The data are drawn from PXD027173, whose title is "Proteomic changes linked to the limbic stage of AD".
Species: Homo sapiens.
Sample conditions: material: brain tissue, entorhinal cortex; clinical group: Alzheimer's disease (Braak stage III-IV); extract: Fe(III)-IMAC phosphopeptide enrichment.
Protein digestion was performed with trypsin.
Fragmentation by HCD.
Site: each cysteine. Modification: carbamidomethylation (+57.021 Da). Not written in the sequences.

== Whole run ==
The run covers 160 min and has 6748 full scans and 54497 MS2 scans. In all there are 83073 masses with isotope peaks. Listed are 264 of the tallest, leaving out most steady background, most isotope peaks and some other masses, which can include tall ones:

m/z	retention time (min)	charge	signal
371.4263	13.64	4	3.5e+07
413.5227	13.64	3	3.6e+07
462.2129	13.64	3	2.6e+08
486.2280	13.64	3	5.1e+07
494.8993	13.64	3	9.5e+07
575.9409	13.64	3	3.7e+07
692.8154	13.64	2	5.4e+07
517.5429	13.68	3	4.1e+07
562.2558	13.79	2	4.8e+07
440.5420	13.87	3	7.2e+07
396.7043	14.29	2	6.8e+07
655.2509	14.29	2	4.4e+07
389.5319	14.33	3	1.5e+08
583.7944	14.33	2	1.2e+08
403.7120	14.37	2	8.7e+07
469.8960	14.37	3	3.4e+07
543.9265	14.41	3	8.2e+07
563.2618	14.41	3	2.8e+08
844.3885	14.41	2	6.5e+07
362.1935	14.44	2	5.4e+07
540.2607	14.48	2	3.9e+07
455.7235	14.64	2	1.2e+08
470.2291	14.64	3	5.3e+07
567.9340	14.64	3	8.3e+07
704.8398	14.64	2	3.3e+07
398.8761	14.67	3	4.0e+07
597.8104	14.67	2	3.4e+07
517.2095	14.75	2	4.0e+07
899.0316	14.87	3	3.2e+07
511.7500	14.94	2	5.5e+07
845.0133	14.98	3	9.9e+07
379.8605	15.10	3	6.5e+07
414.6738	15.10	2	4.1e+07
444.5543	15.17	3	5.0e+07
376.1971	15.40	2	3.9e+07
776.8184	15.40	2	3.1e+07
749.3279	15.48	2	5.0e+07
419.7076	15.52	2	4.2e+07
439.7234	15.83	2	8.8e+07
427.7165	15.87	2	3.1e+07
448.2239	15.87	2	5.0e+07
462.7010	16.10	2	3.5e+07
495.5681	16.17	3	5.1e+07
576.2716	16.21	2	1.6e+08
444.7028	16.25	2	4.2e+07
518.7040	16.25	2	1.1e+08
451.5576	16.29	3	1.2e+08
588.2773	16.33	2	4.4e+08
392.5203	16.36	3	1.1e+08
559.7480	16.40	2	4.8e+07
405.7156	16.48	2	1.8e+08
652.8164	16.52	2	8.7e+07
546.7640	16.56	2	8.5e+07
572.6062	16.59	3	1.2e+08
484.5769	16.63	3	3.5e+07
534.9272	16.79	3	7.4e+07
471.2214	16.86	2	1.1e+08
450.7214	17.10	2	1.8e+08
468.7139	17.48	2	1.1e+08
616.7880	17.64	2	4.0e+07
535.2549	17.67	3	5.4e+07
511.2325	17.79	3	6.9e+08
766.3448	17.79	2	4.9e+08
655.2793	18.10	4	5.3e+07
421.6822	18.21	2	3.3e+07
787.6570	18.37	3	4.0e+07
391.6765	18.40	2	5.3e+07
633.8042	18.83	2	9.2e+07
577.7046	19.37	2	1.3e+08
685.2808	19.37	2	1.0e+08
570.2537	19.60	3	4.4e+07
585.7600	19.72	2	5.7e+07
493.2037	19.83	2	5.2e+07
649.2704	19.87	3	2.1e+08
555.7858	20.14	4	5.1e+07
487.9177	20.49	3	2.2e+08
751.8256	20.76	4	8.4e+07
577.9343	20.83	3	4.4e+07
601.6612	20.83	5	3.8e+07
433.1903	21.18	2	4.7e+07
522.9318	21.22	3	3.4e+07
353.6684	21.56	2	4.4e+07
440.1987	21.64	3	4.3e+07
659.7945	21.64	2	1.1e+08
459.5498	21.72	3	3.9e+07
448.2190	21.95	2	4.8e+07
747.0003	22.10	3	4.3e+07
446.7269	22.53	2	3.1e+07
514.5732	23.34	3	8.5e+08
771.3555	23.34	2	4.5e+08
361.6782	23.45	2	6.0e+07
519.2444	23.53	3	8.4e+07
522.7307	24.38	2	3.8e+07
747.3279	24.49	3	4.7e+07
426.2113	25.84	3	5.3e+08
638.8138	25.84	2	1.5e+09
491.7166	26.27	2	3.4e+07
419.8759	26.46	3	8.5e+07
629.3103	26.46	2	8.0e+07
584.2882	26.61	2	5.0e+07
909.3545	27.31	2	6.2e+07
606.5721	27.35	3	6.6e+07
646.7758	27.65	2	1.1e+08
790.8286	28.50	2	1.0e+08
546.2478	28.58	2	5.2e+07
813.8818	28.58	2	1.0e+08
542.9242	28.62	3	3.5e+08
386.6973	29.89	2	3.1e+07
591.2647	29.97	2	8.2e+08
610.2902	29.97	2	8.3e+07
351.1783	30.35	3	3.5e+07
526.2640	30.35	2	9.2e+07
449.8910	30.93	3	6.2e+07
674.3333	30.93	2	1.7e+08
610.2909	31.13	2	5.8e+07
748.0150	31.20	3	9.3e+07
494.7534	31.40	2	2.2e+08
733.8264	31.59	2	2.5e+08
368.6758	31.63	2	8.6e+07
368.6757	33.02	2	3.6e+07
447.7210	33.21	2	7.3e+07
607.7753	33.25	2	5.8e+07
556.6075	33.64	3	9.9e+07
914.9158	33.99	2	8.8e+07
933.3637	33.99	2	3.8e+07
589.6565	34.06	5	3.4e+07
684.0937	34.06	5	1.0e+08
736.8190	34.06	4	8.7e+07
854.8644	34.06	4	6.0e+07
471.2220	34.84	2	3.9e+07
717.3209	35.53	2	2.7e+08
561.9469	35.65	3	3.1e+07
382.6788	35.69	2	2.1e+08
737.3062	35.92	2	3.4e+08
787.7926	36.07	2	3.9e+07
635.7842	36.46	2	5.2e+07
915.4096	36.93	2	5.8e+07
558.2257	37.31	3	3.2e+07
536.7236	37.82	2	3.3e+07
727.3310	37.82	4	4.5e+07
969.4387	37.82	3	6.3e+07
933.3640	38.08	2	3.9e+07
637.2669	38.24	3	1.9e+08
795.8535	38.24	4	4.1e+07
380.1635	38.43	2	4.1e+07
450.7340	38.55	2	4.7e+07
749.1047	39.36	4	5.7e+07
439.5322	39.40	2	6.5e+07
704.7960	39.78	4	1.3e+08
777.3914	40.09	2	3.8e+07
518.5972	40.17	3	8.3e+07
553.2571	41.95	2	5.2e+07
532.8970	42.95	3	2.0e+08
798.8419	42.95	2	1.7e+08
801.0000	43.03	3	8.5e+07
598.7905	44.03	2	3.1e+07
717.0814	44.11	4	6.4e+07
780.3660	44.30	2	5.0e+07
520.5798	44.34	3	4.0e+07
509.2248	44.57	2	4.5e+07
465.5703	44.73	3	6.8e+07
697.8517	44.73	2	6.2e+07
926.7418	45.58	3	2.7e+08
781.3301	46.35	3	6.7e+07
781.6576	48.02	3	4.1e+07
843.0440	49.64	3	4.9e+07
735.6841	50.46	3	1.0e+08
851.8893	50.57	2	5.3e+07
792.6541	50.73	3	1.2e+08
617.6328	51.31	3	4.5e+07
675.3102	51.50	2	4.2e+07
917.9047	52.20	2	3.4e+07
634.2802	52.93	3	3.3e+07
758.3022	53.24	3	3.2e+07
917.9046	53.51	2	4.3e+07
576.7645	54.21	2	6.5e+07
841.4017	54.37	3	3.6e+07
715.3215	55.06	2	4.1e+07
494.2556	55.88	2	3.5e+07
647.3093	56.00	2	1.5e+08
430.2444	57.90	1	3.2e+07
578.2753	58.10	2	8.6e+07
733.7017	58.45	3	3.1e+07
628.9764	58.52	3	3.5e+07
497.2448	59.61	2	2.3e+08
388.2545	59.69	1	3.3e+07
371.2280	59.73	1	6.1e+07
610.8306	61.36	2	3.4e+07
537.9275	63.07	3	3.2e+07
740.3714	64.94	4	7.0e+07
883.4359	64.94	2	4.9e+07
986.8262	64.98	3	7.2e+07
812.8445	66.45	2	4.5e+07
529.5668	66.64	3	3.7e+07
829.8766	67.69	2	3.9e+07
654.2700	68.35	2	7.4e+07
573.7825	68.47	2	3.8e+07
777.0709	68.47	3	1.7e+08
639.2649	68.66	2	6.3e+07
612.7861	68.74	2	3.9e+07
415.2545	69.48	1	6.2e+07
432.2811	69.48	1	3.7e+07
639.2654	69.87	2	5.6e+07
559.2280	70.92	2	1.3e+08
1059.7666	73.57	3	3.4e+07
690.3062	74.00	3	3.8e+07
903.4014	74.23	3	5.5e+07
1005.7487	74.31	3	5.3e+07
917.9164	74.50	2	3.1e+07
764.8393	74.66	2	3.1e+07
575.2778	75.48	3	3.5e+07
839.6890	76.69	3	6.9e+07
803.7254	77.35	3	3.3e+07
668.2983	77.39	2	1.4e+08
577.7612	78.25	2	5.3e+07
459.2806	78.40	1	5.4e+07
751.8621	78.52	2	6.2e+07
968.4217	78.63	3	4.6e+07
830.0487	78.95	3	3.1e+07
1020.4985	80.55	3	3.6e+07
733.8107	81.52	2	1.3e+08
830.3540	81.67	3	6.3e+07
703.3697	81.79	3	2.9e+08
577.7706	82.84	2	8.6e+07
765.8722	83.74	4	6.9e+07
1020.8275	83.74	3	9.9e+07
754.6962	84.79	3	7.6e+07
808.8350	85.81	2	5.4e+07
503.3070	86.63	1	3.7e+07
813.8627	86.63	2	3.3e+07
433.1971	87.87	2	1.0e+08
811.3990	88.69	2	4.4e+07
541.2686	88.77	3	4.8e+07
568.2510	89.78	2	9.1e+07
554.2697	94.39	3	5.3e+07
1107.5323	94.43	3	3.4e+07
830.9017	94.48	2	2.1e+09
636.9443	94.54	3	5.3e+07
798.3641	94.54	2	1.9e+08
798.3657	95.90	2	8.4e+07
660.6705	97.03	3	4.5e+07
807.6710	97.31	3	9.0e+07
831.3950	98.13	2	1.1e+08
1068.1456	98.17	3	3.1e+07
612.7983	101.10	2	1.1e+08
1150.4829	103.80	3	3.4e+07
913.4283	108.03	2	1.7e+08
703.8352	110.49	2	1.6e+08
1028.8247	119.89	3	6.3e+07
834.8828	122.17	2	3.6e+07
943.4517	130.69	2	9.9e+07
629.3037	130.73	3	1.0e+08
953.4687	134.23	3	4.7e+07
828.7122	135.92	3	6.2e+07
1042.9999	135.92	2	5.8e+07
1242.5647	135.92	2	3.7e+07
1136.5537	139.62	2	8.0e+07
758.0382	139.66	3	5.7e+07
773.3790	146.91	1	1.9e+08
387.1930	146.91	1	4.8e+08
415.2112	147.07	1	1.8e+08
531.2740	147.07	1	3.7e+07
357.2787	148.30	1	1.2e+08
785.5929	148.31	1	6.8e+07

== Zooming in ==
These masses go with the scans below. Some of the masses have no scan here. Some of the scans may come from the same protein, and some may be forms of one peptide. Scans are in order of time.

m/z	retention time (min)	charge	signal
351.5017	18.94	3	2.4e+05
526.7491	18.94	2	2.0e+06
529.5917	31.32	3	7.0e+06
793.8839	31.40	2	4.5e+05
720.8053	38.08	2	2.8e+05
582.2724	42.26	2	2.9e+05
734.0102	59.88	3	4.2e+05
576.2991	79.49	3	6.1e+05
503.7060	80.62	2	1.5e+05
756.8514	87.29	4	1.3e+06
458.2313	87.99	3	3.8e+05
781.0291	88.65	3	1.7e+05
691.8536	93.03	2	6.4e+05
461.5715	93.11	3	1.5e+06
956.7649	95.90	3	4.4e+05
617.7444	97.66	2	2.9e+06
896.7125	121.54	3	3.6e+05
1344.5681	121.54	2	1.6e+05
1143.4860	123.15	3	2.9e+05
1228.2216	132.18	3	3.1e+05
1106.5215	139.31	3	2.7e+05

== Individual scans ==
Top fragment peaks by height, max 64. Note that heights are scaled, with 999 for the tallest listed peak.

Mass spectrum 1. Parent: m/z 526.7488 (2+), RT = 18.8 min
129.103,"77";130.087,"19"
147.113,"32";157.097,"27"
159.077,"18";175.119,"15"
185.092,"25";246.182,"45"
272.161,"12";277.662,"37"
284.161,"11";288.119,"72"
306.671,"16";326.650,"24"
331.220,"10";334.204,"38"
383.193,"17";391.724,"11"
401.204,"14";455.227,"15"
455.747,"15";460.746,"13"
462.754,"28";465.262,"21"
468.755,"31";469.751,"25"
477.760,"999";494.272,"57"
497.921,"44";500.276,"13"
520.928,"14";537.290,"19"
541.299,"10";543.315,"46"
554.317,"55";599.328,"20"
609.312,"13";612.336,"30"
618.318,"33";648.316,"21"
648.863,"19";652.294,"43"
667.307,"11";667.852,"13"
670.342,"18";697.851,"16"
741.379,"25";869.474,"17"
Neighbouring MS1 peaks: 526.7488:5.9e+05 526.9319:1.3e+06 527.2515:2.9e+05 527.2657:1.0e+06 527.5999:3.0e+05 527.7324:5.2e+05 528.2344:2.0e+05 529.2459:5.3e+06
Possible identities:
  TGELPGS(ph)RR [99%]
Identified fragments: b2 159.077 | y1 175.119 | y5-98^2 277.662 | b3 288.119 | y5^2 326.650 | y2 331.220 | y6-98^2 334.204 | y6^2 383.193 | b4 401.204 | parent-98^2 477.760 | y5-98 554.317 | y5 652.294

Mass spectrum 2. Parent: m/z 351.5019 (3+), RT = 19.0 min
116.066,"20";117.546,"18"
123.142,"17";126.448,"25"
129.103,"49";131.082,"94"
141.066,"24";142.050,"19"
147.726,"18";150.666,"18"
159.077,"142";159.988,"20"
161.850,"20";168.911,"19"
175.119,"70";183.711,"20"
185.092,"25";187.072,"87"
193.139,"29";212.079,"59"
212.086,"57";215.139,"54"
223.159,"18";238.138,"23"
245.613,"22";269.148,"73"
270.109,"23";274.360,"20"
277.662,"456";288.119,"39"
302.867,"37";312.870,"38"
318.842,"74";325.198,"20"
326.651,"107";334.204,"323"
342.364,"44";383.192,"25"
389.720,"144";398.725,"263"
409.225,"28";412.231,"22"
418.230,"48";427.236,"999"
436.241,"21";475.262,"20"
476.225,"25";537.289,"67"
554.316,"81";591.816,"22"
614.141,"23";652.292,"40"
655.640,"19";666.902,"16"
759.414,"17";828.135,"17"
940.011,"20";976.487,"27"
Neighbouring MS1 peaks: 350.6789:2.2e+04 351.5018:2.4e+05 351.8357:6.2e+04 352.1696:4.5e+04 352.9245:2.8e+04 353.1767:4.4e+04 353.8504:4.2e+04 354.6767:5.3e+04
The same neutral mass as scan 1, at another charge and at about the same time. Shared peaks include scan 1's b2, b3, y1, y5, y5^2 and y6^2.
Possible identities:
  TGELPGS(ph)RR [99%]
Identified fragments: a2 131.082 | b2-18 141.066 | b2 159.077 | y1 175.119 | internal-GE 187.072 | b3-18 270.109 | y5-98^2 277.662 | b3 288.119 | parent-98^3 318.842 | y5^2 326.651 | y6-98^2 334.204 | y6^2 383.192 | y7-98^2 398.725 | y8-98^2 427.236 | y8^2 476.225 | y5-98 554.316 | y5 652.292

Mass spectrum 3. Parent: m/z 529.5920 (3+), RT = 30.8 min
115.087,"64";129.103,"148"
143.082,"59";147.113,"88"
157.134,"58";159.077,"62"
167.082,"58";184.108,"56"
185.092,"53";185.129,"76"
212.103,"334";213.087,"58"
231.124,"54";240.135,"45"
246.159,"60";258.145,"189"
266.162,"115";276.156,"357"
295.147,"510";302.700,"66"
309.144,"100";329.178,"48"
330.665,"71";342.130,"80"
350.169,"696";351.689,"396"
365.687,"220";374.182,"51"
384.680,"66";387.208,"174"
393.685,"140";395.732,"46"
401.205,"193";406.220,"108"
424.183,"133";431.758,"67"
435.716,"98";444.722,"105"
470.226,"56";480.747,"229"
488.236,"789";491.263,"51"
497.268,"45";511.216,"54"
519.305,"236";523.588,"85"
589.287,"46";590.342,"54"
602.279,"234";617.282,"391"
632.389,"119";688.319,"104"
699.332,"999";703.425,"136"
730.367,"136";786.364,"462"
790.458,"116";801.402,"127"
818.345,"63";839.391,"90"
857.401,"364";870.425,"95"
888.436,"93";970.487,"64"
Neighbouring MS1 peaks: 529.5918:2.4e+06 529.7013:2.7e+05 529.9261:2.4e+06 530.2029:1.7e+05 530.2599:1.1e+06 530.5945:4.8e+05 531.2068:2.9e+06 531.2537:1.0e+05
Possible identities:
  KHS(ph)AILASPNPDEK [99%]
Identified fragments: y1-18 129.103 | y1 147.113 | internal-AI-28 157.134 | internal-AS 159.077 | internal-SP-18 167.082 | internal-PN-28 184.108 | internal-SP 185.092 | internal-AI 185.129 | internal-PN 212.103 | internal-PD 213.087 | y2-18 258.145 | b2 266.162 | y2 276.156 | b5^2 309.144 | internal-PDE 342.130 | y6^2 350.169 | b6^2 365.687 | y7-18^2 384.680 | y7^2 393.685 | b8-98^2 395.732 | b7^2 401.205 | b4-98 406.220 | internal-PNPD 424.183 | b8-18^2 435.716 | b8^2 444.722 | y4-18 470.226 | y4 488.236 | b5-98 519.305 | parent-18^3 523.588 | a5 589.287 | y5 602.279 | b5 617.282 | b6-98 632.389 | y6 699.332 | b7-98 703.425 | b6 730.367 | y7 786.364 | b8-98 790.458 | b7 801.402 | y8-18 839.391 | y8 857.401 | b8-18 870.425 | b8 888.436 | y9 970.487

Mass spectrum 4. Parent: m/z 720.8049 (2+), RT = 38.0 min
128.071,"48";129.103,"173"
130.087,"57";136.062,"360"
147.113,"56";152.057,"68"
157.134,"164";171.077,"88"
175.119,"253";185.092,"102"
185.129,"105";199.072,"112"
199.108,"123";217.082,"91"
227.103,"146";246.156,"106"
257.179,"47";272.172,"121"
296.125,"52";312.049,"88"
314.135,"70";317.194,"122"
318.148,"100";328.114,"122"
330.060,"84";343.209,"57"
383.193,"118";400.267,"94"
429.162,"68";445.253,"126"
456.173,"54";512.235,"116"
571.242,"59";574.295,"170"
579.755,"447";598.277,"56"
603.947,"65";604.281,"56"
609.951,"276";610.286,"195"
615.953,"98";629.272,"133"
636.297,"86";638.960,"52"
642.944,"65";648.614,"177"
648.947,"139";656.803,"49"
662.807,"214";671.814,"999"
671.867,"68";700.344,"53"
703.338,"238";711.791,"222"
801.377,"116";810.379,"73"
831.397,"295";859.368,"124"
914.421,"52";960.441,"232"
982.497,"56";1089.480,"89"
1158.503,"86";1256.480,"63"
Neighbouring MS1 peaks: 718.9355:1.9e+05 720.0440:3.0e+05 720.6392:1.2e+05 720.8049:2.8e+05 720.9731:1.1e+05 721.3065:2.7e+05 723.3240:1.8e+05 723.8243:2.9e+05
Possible identities:
  ALS(ph)EEQEEQAAR [99%]
Identified fragments: a2 157.134 | y1 175.119 | b2 185.129 | y2 246.156 | y3 317.194 | b4-98 383.193 | y4 445.253 | b5-98 512.235 | y5 574.295 | y10-98^2 579.755 | y11-98^2 636.297 | parent-98^2 671.814 | y6 703.338 | y7 831.397 | y8 960.441 | y9 1089.480 | y10-98 1158.503 | y10 1256.480

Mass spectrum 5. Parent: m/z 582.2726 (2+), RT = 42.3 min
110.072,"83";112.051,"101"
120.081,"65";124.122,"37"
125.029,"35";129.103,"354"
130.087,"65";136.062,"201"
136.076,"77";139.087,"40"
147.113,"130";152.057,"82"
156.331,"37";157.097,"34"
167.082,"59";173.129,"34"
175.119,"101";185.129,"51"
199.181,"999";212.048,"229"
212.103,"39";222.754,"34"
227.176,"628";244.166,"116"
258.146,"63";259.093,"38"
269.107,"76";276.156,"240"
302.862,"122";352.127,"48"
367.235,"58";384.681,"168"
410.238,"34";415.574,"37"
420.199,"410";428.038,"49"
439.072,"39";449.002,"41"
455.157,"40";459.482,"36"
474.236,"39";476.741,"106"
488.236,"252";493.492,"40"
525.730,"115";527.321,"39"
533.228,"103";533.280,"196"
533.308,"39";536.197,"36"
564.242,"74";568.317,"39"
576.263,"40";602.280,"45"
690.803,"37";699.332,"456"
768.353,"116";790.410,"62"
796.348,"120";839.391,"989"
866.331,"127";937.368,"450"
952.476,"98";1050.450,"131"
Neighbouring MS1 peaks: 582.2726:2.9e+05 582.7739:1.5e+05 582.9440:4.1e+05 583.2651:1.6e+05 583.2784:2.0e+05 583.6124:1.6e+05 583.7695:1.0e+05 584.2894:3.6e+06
Compared with scan 3, this peptide measures about 423.22 Da lighter. Shared peaks include that scan's y1, y2, y4, y5 and y6.
Possible identities:
  ILAS(ph)PNPDEK [99%]
Identified fragments: y1-18 129.103 | y1-17 130.087 | y1 147.113 | internal-LA 185.129 | a2 199.181 | internal-PN 212.103 | b2 227.176 | y2-18 258.146 | y2 276.156 | internal-LAS(ph) 352.127 | b4-98 367.235 | y7-98^2 384.681 | y8-98^2 420.199 | y9-98^2 476.741 | y4 488.236 | y9^2 525.730 | parent-98^2 533.280 | y5 602.280 | y6 699.332 | y7-98 768.353 | b8-98 790.410 | y8-98 839.391 | y7 866.331 | y8 937.368 | y9-98 952.476 | y9 1050.450

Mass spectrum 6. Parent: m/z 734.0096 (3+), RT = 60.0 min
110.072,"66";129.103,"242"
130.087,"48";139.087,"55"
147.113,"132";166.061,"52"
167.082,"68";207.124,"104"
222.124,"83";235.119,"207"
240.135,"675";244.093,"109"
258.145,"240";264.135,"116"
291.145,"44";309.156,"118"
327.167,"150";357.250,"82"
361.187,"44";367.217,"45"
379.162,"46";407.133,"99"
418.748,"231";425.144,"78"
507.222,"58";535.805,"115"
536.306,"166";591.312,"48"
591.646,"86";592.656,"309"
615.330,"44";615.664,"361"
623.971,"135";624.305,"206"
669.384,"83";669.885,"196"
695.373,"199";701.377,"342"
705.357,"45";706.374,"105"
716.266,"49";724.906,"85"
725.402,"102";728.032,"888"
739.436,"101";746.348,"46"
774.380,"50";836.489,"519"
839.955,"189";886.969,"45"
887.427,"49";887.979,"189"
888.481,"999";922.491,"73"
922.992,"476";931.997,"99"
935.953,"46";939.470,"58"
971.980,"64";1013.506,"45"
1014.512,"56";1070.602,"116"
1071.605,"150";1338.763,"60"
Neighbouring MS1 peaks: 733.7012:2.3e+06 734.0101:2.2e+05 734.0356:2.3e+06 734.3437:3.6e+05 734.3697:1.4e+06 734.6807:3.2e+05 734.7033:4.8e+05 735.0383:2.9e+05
Possible identities:
  DQS(ph)PPPSPPPSYHPPPPPTK [65%]
  DQSPPPS(ph)PPPSYHPPPPPTK [10%]
  DQSPPPSPPPSY(ph)HPPPPPTK [10%]
Localization is not certain.
Identified fragments under the best match: imm H 110.072 | y1-18 129.103 | y1-17 130.087 | y1 147.113 | b2 244.093 | y7^2 367.217 | b5-98 507.222 | y13^2 706.374 | y17-17^2 886.969

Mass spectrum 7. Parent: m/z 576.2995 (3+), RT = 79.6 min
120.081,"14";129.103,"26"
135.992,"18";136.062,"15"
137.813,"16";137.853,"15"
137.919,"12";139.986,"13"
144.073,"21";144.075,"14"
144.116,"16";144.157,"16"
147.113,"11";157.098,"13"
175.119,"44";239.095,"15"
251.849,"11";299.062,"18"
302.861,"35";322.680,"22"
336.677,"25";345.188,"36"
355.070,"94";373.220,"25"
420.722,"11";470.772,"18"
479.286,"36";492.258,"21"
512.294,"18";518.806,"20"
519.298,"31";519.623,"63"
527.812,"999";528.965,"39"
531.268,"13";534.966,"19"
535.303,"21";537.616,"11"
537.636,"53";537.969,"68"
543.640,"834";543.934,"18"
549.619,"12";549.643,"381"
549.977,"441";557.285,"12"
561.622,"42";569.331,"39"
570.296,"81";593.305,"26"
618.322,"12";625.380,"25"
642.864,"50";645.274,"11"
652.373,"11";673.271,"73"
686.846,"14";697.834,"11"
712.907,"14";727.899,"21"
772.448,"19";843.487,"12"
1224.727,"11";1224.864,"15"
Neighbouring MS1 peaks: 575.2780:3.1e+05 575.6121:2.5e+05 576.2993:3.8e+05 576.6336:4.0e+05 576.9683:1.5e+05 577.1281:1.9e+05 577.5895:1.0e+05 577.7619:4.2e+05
Possible identities:
  TSRFT(ph)PPAFIRPTR [99%]
Identified fragments: imm F 120.081 | y1 175.119 | b6-98^2 336.677 | b3 345.188 | y3 373.220 | b8-98^2 420.722 | y8-17^2 470.772 | y8^2 479.286 | b4 492.258 | y4-17 512.294 | y9-18^2 518.806 | y9-17^2 519.298 | y9^2 527.812 | parent-98^3 543.640 | y10-98^2 569.331 | parent-18^3 570.296 | y10^2 618.322 | y5-17 625.380 | y11-98^2 642.864 | a5 645.274 | b5 673.271 | b13-98^2 727.899 | y6-17 772.448 | y7-17 843.487

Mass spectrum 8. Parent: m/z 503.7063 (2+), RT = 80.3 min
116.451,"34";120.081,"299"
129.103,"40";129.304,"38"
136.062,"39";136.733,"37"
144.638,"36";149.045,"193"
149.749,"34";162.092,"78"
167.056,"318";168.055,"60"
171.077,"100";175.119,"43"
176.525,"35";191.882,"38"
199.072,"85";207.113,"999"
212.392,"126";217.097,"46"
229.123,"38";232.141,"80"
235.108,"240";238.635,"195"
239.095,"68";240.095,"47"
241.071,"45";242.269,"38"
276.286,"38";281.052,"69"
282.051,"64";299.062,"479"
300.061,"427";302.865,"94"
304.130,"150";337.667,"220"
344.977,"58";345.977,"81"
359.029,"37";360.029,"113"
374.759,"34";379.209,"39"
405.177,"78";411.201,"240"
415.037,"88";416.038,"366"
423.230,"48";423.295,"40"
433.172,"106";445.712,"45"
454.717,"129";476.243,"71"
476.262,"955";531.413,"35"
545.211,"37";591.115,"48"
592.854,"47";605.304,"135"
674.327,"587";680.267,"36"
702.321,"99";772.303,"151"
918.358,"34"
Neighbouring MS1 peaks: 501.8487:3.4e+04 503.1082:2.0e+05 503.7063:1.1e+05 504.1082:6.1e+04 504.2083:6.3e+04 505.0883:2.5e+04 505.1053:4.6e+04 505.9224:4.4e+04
Possible identities:
  SFS(ph)EPFGR [99%]
Identified fragments: imm F 120.081 | y1 175.119 | a2 207.113 | b2-18 217.097 | y2 232.141 | b2 235.108 | y4^2 238.635 | b3-98 304.130 | y6-98^2 337.667 | y3 379.209 | y7-98^2 411.201 | b4-98 433.172 | parent-98^2 454.717 | y4 476.262 | y5 605.304 | y6-98 674.327 | y6 772.303

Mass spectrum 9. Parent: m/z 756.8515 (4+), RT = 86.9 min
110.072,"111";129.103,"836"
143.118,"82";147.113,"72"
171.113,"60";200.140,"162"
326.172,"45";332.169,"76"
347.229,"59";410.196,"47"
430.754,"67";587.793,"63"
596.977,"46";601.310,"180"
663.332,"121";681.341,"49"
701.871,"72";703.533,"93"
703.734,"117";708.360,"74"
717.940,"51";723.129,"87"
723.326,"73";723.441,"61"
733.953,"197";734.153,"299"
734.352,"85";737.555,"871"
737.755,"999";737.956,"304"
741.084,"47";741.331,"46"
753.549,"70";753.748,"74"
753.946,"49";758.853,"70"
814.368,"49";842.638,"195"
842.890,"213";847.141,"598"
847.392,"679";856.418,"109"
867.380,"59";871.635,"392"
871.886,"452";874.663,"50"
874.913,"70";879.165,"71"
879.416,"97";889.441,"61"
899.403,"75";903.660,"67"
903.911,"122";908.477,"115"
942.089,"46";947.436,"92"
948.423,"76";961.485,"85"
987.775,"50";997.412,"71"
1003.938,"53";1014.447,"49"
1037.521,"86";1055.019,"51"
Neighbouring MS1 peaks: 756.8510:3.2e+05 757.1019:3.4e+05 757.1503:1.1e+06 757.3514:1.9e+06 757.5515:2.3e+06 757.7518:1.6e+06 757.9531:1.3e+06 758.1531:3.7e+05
Possible identities:
  RFPEAPSCSVSISHVGPIADSS(ph)PASSSSK [55%]
  RFPEAPSCSVSISHVGPIADS(ph)SPASSSSK [30%]
Localization is not certain.
Identified fragments under the best match: imm H 110.072 | y1-18 129.103 | y1 147.113 | y7^2 332.169 | y9-98^2 410.196 | b5 601.310 | y7 663.332 | b6-17 681.341 | b16^2 856.418 | y18^2 903.911 | y19^2 947.436 | b18^2 961.485 | b9-18 1014.447

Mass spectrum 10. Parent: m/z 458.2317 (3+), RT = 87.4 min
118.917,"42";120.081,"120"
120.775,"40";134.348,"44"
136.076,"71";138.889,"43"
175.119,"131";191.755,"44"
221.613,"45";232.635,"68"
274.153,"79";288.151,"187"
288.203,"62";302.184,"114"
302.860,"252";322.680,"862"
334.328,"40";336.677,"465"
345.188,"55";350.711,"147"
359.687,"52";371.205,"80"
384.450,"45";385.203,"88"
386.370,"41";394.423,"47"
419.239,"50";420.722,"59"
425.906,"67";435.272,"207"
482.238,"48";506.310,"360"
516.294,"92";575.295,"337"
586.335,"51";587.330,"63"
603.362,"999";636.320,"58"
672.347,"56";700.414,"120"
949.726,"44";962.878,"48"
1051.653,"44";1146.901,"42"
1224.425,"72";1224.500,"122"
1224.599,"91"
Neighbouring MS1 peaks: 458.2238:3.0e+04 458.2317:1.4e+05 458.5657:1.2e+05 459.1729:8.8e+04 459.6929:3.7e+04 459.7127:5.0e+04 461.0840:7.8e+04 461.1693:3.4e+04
Compared with scan 7, this peptide measures about 354.20 Da lighter. Shared peaks include scan 7's b3 and y1. Moved by the same mass, divided by the ion's charge: scan 7's y8^2 to 302.184 (y5^2 here), y9^2 to 350.711 (y6^2 here).
Possible identities:
  TSRFT(ph)PPAFIR [98%]
Identified fragments: imm F 120.081 | y1 175.119 | b5-98^2 288.151 | y2 288.203 | y5^2 302.184 | b6-98^2 336.677 | b3 345.188 | y6^2 350.711 | b7-98^2 385.203 | b8-98^2 420.722 | y3 435.272 | y4 506.310 | b5-98 575.295 | y5-17 586.335 | y10-98^2 587.330 | y5 603.362 | y10^2 636.320 | b6-98 672.347 | y6 700.414

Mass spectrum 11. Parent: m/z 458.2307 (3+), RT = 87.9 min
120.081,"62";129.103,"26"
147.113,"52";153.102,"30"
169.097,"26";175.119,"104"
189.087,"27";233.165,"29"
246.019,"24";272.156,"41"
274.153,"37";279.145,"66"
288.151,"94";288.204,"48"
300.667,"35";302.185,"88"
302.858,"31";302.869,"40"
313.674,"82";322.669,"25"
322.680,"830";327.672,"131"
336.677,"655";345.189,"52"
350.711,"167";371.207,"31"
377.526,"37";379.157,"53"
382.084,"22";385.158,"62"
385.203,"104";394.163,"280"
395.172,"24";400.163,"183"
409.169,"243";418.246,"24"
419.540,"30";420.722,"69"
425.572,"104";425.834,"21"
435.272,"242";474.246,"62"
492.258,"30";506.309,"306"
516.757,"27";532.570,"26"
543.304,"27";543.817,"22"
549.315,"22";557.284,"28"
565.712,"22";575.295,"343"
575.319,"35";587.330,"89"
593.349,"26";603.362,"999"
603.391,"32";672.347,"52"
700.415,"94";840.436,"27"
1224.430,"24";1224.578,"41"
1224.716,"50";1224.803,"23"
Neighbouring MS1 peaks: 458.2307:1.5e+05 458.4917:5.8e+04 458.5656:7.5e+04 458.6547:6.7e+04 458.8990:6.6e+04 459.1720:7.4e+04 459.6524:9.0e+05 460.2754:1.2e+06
Same precursor as scan 10. Recurring here: that scan's y1, y2, y3, y4, y5, y5^2, y6 and y6^2.
Possible identities:
  TSRFT(ph)PPAFIR [99%]
Identified fragments: imm F 120.081 | internal-PA 169.097 | y1 175.119 | b2 189.087 | b5-98^2 288.151 | y2 288.204 | y5^2 302.185 | b6-98^2 336.677 | b3 345.189 | y6^2 350.711 | b7-98^2 385.203 | y3-17 418.246 | b8-98^2 420.722 | parent-98^3 425.572 | y3 435.272 | b4-18 474.246 | b4 492.258 | y4 506.309 | y9-98^2 543.817 | b5-98 575.295 | y10-98^2 587.330 | y5 603.362 | b6-98 672.347 | y6 700.415 | b8-98 840.436

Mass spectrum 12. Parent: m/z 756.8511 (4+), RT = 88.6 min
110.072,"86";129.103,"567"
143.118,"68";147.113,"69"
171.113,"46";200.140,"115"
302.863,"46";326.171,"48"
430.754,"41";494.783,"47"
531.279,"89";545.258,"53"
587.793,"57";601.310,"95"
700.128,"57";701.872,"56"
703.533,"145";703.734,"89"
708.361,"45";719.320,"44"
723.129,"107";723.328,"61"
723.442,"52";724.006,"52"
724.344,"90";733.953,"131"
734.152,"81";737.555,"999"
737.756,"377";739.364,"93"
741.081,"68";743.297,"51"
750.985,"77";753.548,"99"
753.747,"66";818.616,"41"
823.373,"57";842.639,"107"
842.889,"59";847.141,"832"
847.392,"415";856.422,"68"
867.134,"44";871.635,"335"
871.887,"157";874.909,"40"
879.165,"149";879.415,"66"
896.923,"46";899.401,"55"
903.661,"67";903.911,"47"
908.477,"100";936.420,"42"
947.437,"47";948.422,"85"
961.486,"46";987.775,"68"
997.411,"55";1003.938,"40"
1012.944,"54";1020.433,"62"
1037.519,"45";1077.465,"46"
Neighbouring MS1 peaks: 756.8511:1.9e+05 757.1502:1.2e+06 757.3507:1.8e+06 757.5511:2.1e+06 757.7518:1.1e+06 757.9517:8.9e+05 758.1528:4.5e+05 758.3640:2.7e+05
Possible identities:
  RFPEAPSCSVSISHVGPIADSSPASS(ph)SSK [20%]
  RFPEAPSCSVSISHVGPIADSSPASSSS(ph)K [20%]
  RFPEAPSCSVSISHVGPIADSSPAS(ph)SSSK [20%]
  RFPEAPSCSVSISHVGPIADSSPASSS(ph)SK [15%]
Localization is not certain.
Identified fragments under the best match: imm H 110.072 | y1-18 129.103 | y1 147.113 | b5 601.310 | y7 743.297 | b16^2 856.422 | y18^2 903.911 | y19^2 947.437 | b18^2 961.486

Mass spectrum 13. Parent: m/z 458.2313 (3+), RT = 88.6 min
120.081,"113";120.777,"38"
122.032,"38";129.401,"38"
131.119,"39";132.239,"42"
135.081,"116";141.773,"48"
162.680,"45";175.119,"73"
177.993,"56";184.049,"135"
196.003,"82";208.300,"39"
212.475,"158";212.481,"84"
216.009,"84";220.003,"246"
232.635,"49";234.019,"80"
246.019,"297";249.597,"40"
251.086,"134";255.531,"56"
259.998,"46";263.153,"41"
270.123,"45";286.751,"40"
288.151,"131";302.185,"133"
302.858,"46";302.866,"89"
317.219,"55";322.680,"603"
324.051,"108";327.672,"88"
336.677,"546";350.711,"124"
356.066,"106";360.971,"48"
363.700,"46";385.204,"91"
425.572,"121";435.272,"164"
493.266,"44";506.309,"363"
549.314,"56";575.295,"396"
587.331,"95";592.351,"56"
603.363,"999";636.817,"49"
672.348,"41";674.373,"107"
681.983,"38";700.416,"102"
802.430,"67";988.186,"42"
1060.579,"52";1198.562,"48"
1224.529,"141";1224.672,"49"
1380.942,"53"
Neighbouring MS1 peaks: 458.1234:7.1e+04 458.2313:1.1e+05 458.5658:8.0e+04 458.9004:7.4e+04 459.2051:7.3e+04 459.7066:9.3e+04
The same precursor as scan 10. Recurring here: scan 10's y1, y3, y4, y5, y5^2, y6 and y6^2.
Possible identities:
  TSRFT(ph)PPAFIR [85%]
  TS(ph)RFTPPAFIR [10%]
Localization is not certain.
Identified fragments under the best match: imm F 120.081 | y1 175.119 | b5-98^2 288.151 | y5^2 302.185 | b6-98^2 336.677 | y6^2 350.711 | b7-98^2 385.204 | parent-98^3 425.572 | y3 435.272 | y4 506.309 | b5-98 575.295 | y10-98^2 587.331 | y5 603.363 | b6-98 672.348 | y6 700.416 | b10 1198.562

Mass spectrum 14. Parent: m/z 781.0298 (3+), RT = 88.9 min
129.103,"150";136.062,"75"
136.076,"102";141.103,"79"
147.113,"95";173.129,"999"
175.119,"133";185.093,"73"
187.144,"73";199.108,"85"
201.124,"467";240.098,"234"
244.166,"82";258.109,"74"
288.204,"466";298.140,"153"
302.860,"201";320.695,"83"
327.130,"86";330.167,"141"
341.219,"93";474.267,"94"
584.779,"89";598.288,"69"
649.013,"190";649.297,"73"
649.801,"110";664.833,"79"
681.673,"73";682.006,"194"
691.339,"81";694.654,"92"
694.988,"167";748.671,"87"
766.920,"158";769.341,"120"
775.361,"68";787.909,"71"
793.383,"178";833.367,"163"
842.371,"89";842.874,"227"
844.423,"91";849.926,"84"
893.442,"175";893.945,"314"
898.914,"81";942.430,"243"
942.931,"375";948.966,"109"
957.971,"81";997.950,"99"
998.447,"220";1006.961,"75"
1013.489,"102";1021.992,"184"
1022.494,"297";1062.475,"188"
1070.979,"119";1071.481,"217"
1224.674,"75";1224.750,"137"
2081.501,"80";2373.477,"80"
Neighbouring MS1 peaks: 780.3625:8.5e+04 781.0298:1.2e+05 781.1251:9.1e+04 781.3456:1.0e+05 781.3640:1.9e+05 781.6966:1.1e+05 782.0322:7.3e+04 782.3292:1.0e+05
Possible identities:
  SIEQSIEQEEGLNRSS(ph)ADLR [55%]
  SIEQSIEQEEGLNRS(ph)SADLR [45%]
Localization is not certain.
Identified fragments under the best match: a2 173.129 | y1 175.119 | b2 201.124 | internal-EQ-18 240.098 | internal-EQ 258.109 | y2 288.204 | b3 330.167 | y4 474.267 | y10^2 584.779 | y11^2 649.297 | y11^2 M+1 649.801 | y12-98^2 664.833 | y13-17^2 769.341 | y14-98^2 793.383 | y14-18^2 833.367 | y14^2 842.371 | y15-98^2 849.926 | y16-98^2 893.442 | y16-98^2 M+1 893.945 | y15^2 898.914 | y16^2 942.430 | y16^2 M+1 942.931 | y17-17^2 997.950 | y8 998.447 | y18-98^2 1021.992 | y18-98^2 M+1 1022.494 | y18-17^2 1062.475 | y18^2 1070.979 | y18^2 M+1 1071.481

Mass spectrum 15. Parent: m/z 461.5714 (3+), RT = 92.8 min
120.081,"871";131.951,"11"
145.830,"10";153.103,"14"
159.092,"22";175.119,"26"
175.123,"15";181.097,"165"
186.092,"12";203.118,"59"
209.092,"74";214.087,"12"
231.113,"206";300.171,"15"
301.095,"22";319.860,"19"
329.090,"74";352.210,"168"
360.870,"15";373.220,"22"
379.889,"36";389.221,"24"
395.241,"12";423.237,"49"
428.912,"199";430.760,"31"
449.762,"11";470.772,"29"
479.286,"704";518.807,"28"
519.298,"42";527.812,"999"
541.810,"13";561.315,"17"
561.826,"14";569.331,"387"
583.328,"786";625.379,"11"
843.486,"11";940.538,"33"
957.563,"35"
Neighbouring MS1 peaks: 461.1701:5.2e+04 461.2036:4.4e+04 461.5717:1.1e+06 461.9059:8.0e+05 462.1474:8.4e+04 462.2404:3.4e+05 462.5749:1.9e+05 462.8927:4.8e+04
Compared with scan 7, this peptide measures about 344.18 Da lighter. Shared peaks include that scan's y1, y3, y8^2 and y9^2. Shifted by that mass: that scan's b5 to 329.090 (b2 here).
Possible identities:
  FT(ph)PPAFIRPTR [99%]
Identified fragments: imm F 120.081 | y1 175.119 | b2-98 231.113 | a2 301.095 | y8^3 319.860 | b2 329.090 | y9^3 352.210 | y3 373.220 | y6^2 395.241 | parent-98^3 428.912 | y7^2 430.760 | y8-17^2 470.772 | y8^2 479.286 | y9-18^2 518.807 | y9-17^2 519.298 | y9^2 527.812 | y10-98^2 569.331 | y5-17 625.379 | y7-17 843.486 | y8-17 940.538 | y8 957.563

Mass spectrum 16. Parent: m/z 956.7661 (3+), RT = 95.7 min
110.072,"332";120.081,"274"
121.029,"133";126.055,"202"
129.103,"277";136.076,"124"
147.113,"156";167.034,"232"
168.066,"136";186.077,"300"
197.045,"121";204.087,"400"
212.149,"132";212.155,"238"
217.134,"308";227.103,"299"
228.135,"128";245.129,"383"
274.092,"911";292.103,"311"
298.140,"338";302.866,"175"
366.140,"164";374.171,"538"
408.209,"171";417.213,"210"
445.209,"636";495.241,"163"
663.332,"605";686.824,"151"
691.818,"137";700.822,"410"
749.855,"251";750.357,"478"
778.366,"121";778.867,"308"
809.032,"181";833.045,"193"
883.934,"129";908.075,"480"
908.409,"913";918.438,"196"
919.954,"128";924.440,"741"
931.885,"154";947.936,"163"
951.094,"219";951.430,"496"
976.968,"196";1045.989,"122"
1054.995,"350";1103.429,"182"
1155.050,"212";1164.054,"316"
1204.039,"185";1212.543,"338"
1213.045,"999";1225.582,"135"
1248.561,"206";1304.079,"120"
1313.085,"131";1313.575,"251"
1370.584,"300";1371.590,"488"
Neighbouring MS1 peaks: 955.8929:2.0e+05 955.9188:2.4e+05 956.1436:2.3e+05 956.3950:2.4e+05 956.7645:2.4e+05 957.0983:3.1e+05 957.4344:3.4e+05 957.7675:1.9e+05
Possible identities:
  FPEAPSCSVSISHVGPIADS(ph)SPASSSSK [55%]
  FPEAPSCSVSISHVGPIADSS(ph)PASSSSK [35%]
Localization is not certain.
Identified fragments under the best match: imm H 110.072 | imm F 120.081 | y1-18 129.103 | y1 147.113 | a2 217.134 | b2 245.129 | internal-PEA 298.140 | b3 374.171 | y4 408.209 | a4 417.213 | b4 445.209 | y5 495.241 | y7 663.332 | b14^2 749.855 | y8 750.357 | b15^2 778.366 | parent-17^3 951.094 | parent-17^3 M+1 951.430 | y11 1103.429 | y24-17^2 1204.039 | y24^2 1212.543 | y26-17^2 1304.079 | y13 1313.575 | y14 1370.584 | y14 M+1 1371.590

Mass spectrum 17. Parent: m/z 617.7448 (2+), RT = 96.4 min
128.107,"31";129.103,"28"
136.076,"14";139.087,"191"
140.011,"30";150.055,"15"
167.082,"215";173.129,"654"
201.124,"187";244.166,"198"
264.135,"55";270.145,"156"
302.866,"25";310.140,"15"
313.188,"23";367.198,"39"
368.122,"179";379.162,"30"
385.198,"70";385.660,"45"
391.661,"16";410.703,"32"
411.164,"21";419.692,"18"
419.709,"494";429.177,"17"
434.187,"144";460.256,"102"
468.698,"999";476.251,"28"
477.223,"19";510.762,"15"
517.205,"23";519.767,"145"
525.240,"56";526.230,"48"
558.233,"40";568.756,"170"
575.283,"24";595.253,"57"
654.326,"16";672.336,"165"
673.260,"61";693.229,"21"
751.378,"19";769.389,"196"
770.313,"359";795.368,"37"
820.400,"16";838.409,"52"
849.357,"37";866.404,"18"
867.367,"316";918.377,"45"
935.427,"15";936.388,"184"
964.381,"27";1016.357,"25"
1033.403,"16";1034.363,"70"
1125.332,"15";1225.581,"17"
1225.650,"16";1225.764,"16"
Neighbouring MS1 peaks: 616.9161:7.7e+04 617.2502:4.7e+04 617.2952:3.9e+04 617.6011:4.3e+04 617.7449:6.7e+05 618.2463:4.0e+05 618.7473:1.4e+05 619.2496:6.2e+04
Possible identities:
  LSS(ph)RHT(ph)M(ox)AR [50%]
  LSS(ph)HRT(ph)M(ox)AR [10%]
The order of two neighbouring residues is in doubt.
Identified fragments under the best match: a2 173.129 | b2 201.124 | b3-98 270.145 | b3 368.122 | y6-98^2 385.198 | y6^2 434.187 | y7-98^2 468.698 | parent-98^2 568.756 | y6-98 769.389 | y6-18 849.357 | y6 867.367 | y7-98 936.388 | y7-18 1016.357 | y7 1034.363

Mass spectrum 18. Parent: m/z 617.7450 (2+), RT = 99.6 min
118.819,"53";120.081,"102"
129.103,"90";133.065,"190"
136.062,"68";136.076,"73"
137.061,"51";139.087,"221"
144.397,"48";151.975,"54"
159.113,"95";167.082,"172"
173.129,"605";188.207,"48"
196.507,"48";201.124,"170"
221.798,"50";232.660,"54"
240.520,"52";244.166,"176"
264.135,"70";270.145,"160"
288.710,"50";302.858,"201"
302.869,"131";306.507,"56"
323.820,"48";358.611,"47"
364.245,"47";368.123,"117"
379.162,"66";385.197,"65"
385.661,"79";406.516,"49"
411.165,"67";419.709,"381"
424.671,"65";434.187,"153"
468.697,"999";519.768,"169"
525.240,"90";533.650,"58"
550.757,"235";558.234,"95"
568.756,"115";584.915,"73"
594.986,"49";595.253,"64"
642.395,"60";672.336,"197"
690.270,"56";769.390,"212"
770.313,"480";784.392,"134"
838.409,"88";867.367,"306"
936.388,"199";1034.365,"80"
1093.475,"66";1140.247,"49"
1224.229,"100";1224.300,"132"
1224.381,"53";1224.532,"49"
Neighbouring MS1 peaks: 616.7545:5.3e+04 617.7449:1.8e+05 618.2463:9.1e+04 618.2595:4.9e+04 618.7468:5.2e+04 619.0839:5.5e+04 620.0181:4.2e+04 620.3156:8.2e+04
Possible identities:
  LSS(ph)RHT(ph)M(ox)AR [75%]
  LSS(ph)HRT(ph)M(ox)AR [5%]
The order of two neighbouring residues is in doubt.
Identified fragments under the best match: a2 173.129 | b2 201.124 | b3-98 270.145 | b3 368.123 | y6-98^2 385.197 | y6^2 434.187 | y7-98^2 468.697 | parent-98^2 568.756 | y6-98 769.390 | y6 867.367 | y7-98 936.388 | y7 1034.365

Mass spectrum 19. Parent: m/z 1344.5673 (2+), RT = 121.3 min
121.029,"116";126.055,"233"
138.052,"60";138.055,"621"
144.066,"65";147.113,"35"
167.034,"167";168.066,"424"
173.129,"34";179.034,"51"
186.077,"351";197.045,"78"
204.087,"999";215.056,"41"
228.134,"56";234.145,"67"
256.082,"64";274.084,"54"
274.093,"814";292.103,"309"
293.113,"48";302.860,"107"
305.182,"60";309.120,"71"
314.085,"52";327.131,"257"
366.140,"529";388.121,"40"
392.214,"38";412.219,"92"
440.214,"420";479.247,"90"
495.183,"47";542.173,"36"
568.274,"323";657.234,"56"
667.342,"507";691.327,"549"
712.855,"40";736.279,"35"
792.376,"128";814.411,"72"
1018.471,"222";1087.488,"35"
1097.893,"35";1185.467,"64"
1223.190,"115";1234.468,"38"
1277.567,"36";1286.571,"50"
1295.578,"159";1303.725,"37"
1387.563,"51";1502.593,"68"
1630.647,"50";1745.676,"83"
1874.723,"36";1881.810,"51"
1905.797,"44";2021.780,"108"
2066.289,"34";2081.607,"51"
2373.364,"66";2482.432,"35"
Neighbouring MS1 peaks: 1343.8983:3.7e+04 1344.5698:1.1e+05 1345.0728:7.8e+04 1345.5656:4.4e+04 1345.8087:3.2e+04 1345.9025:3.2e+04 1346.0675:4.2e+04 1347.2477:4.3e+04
Possible identities:
  (pyro)-QSQIQVFEDGADTTS(ph)PETPDSSASK [99%]
Identified fragments: y1 147.113 | y2 234.145 | y3 305.182 | b3-18 309.120 | b3 327.131 | y4 392.214 | a4 412.219 | b4 440.214 | y5 479.247 | b5 568.274 | b6 667.342 | y7 691.327 | y8 792.376 | b7 814.411 | y10 1018.471 | y11-98 1087.488 | y11 1185.467 | parent-98^2 1295.578 | y13 1387.563 | y14 1502.593 | y16 1630.647 | y17 1745.676 | y18 1874.723 | y19 2021.780

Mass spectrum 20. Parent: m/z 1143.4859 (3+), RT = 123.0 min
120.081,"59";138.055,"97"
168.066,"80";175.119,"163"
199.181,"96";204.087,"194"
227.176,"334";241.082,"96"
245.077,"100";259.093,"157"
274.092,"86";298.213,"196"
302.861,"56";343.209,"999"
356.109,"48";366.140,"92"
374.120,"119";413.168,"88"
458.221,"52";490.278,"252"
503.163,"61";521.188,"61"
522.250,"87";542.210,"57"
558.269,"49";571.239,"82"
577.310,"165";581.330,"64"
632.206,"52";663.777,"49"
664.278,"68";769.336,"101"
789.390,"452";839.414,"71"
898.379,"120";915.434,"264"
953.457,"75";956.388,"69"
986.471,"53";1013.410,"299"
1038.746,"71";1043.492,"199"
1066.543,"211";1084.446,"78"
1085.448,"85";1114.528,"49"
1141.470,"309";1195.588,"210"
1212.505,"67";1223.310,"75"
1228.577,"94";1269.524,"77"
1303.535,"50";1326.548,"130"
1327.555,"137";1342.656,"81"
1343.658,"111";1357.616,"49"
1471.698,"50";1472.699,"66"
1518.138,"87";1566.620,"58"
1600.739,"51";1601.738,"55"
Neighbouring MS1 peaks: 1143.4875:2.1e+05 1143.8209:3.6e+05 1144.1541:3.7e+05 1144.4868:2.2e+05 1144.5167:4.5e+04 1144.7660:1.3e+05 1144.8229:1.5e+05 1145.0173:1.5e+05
Possible identities:
  ILAPGEEENLEFEEDEEEGGAGAGS(ph)PDSFPAR [99%]
Identified fragments: imm F 120.081 | y1 175.119 | a2 199.181 | b2 227.176 | internal-EE-18 241.082 | internal-ED 245.077 | internal-EE 259.093 | b3 298.213 | y3 343.209 | internal-EED-18 356.109 | internal-EED 374.120 | internal-PGEE 413.168 | y9-98^2 458.221 | y4 490.278 | internal-EEDE 503.163 | internal-FEED 521.188 | y11-98^2 522.250 | internal-PGEEE 542.210 | y11^2 571.239 | y5 577.310 | b6 581.330 | y14^2 663.777 | y14^2 M+1 664.278 | y7 789.390 | b8 839.414 | y9-98 915.434 | b9 953.457 | y8 956.388 | y10-98 986.471 | y9 1013.410 | y11-98 1043.492 | b10 1066.543 | y10 1084.446 | y10 M+1 1085.448 | y12-98 1114.528 | y11 1141.470 | b11 1195.588 | y12 1212.505 | y14-98 1228.577 | y13 1269.524 | y14 1326.548 | y14 M+1 1327.555 | b12 1342.656 | b12 M+1 1343.658 | y15-98 1357.616 | b13 1471.698 | b13 M+1 1472.699 | y16-18 1566.620 | b14 1600.739 | b14 M+1 1601.738

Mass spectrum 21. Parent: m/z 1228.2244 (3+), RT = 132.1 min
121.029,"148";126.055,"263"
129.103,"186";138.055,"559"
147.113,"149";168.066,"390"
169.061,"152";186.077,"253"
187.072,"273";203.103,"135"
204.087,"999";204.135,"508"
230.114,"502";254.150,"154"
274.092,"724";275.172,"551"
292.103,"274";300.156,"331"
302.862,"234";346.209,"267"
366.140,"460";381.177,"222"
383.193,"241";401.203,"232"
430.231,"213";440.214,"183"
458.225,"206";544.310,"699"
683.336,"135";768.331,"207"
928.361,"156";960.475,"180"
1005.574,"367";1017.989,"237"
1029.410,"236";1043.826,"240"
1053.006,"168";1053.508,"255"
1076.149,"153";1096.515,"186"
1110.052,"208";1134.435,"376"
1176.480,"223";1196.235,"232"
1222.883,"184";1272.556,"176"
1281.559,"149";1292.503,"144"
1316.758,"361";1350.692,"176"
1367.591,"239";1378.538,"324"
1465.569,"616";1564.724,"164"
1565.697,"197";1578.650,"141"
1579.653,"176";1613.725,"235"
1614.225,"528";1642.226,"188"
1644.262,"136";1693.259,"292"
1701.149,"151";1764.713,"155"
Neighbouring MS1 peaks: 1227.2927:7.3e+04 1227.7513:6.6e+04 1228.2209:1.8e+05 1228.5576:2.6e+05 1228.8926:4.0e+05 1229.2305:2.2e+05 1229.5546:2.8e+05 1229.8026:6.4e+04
Possible identities:
  EGITGPPADSSKPIGPDDAIDALSSDFTCGS(ph)PTAAGK [99%]
Identified fragments: y1-18 129.103 | y1 147.113 | b2-18 169.061 | b2 187.072 | y2 204.135 | y3 275.172 | b3 300.156 | y4 346.209 | internal-PPAD 381.177 | b4-18 383.193 | b4 401.203 | y5-17 430.231 | b5-18 440.214 | b5 458.225 | y6 544.310 | y8 768.331 | y9 928.361 | y10 1029.410 | b22^2 1053.006 | b22^2 M+1 1053.508 | y11 1176.480 | b14 1350.692 | y14-98 1367.591 | y13 1378.538 | y14 1465.569 | y15 1578.650 | y15 M+1 1579.653 | y17 1764.713

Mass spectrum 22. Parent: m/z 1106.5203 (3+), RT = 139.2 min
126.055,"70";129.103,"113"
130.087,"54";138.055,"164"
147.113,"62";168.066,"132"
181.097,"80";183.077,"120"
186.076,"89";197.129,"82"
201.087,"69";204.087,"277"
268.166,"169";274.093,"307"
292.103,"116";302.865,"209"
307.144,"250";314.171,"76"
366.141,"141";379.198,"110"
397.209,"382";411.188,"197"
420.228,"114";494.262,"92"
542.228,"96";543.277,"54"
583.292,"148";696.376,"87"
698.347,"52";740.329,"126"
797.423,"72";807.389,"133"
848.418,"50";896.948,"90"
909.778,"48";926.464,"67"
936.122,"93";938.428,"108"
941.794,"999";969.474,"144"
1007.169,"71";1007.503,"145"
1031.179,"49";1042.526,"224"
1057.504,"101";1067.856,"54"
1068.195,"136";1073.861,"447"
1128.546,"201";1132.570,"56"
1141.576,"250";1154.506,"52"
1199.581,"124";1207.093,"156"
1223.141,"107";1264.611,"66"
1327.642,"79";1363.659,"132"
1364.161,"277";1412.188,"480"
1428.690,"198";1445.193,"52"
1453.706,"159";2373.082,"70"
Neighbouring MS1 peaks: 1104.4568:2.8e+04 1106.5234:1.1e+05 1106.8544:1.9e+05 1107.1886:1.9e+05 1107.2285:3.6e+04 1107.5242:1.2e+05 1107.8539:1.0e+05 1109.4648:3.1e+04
Possible identities:
  (ac)-SALT(ph)PPTDMPTPTTDKITQAAMETIYLCK [99%]
Identified fragments: y1-18 129.103 | y1-17 130.087 | y1 147.113 | b2-18 183.077 | b2 201.087 | y2 307.144 | b3 314.171 | internal-ALT(ph) 366.141 | b4-98 397.209 | internal-PPTD 411.188 | y3 420.228 | b5-98 494.262 | internal-PPTDM 542.228 | internal-PTTDK 543.277 | y4 583.292 | y5 696.376 | y6 797.423 | b8-98 807.389 | y7 926.464 | b9-98 938.428 | y18^2 1042.526 | y8 1057.504 | parent-98^3 1073.861 | y9 1128.546 | y20-18^2 1132.570 | y20^2 1141.576 | y10 1199.581 | y21^2 1207.093 | y22^2 1264.611 | y11 1327.642 | y24^2 1363.659 | y24^2 M+1 1364.161 | y25^2 1412.188 | y12 1428.690 | y26-98^2 1453.706

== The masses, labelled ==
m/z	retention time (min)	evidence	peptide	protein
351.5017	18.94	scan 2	TGELPGS(ph)RR	PHF24
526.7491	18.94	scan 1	TGELPGS(ph)RR	PHF24
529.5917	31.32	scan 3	KHS(ph)AILASPNPDEK	STX1A
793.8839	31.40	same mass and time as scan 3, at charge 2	KHS(ph)AILASPNPDEK	STX1A
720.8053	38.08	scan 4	ALS(ph)EEQEEQAAR	PHF24
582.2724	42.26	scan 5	ILAS(ph)PNPDEK	STX1A
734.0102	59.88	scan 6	DQS(ph)PPPSPPPSYHPPPPPTK (site uncertain)	NHSL3
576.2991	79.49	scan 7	TSRFT(ph)PPAFIRPTR	PHF24
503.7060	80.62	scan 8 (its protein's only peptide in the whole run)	SFS(ph)EPFGR	MLF1 (rests on one peptide)
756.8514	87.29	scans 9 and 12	RFPEAPSCSVSISHVGPIADSS(ph)PASSSSK (site uncertain)	PHF24
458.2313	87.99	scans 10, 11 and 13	TSRFT(ph)PPAFIR	PHF24
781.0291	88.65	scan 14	SIEQSIEQEEGLNRSS(ph)ADLR (site uncertain)	STX1A
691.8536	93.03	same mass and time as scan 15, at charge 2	FT(ph)PPAFIRPTR	PHF24
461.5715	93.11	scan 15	FT(ph)PPAFIRPTR	PHF24
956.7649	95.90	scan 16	FPEAPSCSVSISHVGPIADS(ph)SPASSSSK (site uncertain)	PHF24
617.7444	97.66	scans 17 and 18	LSS(ph)RHT(ph)M(ox)AR (uncertain)	SORBS1, if the peptide is right
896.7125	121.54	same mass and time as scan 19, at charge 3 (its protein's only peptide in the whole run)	(pyro)-QSQIQVFEDGADTTS(ph)PETPDSSASK	DCTN1 (rests on one peptide)
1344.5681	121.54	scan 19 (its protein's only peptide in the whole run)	(pyro)-QSQIQVFEDGADTTS(ph)PETPDSSASK	DCTN1 (rests on one peptide)
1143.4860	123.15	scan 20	ILAPGEEENLEFEEDEEEGGAGAGS(ph)PDSFPAR	AIDA
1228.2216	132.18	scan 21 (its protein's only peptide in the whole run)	EGITGPPADSSKPIGPDDAIDALSSDFTCGS(ph)PTAAGK	CAST (rests on one peptide)
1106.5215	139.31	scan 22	(ac)-SALT(ph)PPTDMPTPTTDKITQAAMETIYLCK	RUFY3

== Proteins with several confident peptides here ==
- Scans 1, 2, 4, 7, 9, 10, 11, 13, 15 and 16: 7 peptides of PHD finger protein 24 (PHF24, Q9UPV7). These scans cover residues 37-45, 96-109, 239-250 and 327-355 of its 400 residues. Scan 12 may belong here too.
- Scans 3, 5 and 14: 3 peptides of Syntaxin-1A (STX1A, Q16623). These scans cover residues 57-70 and 95-114 of its 288 residues.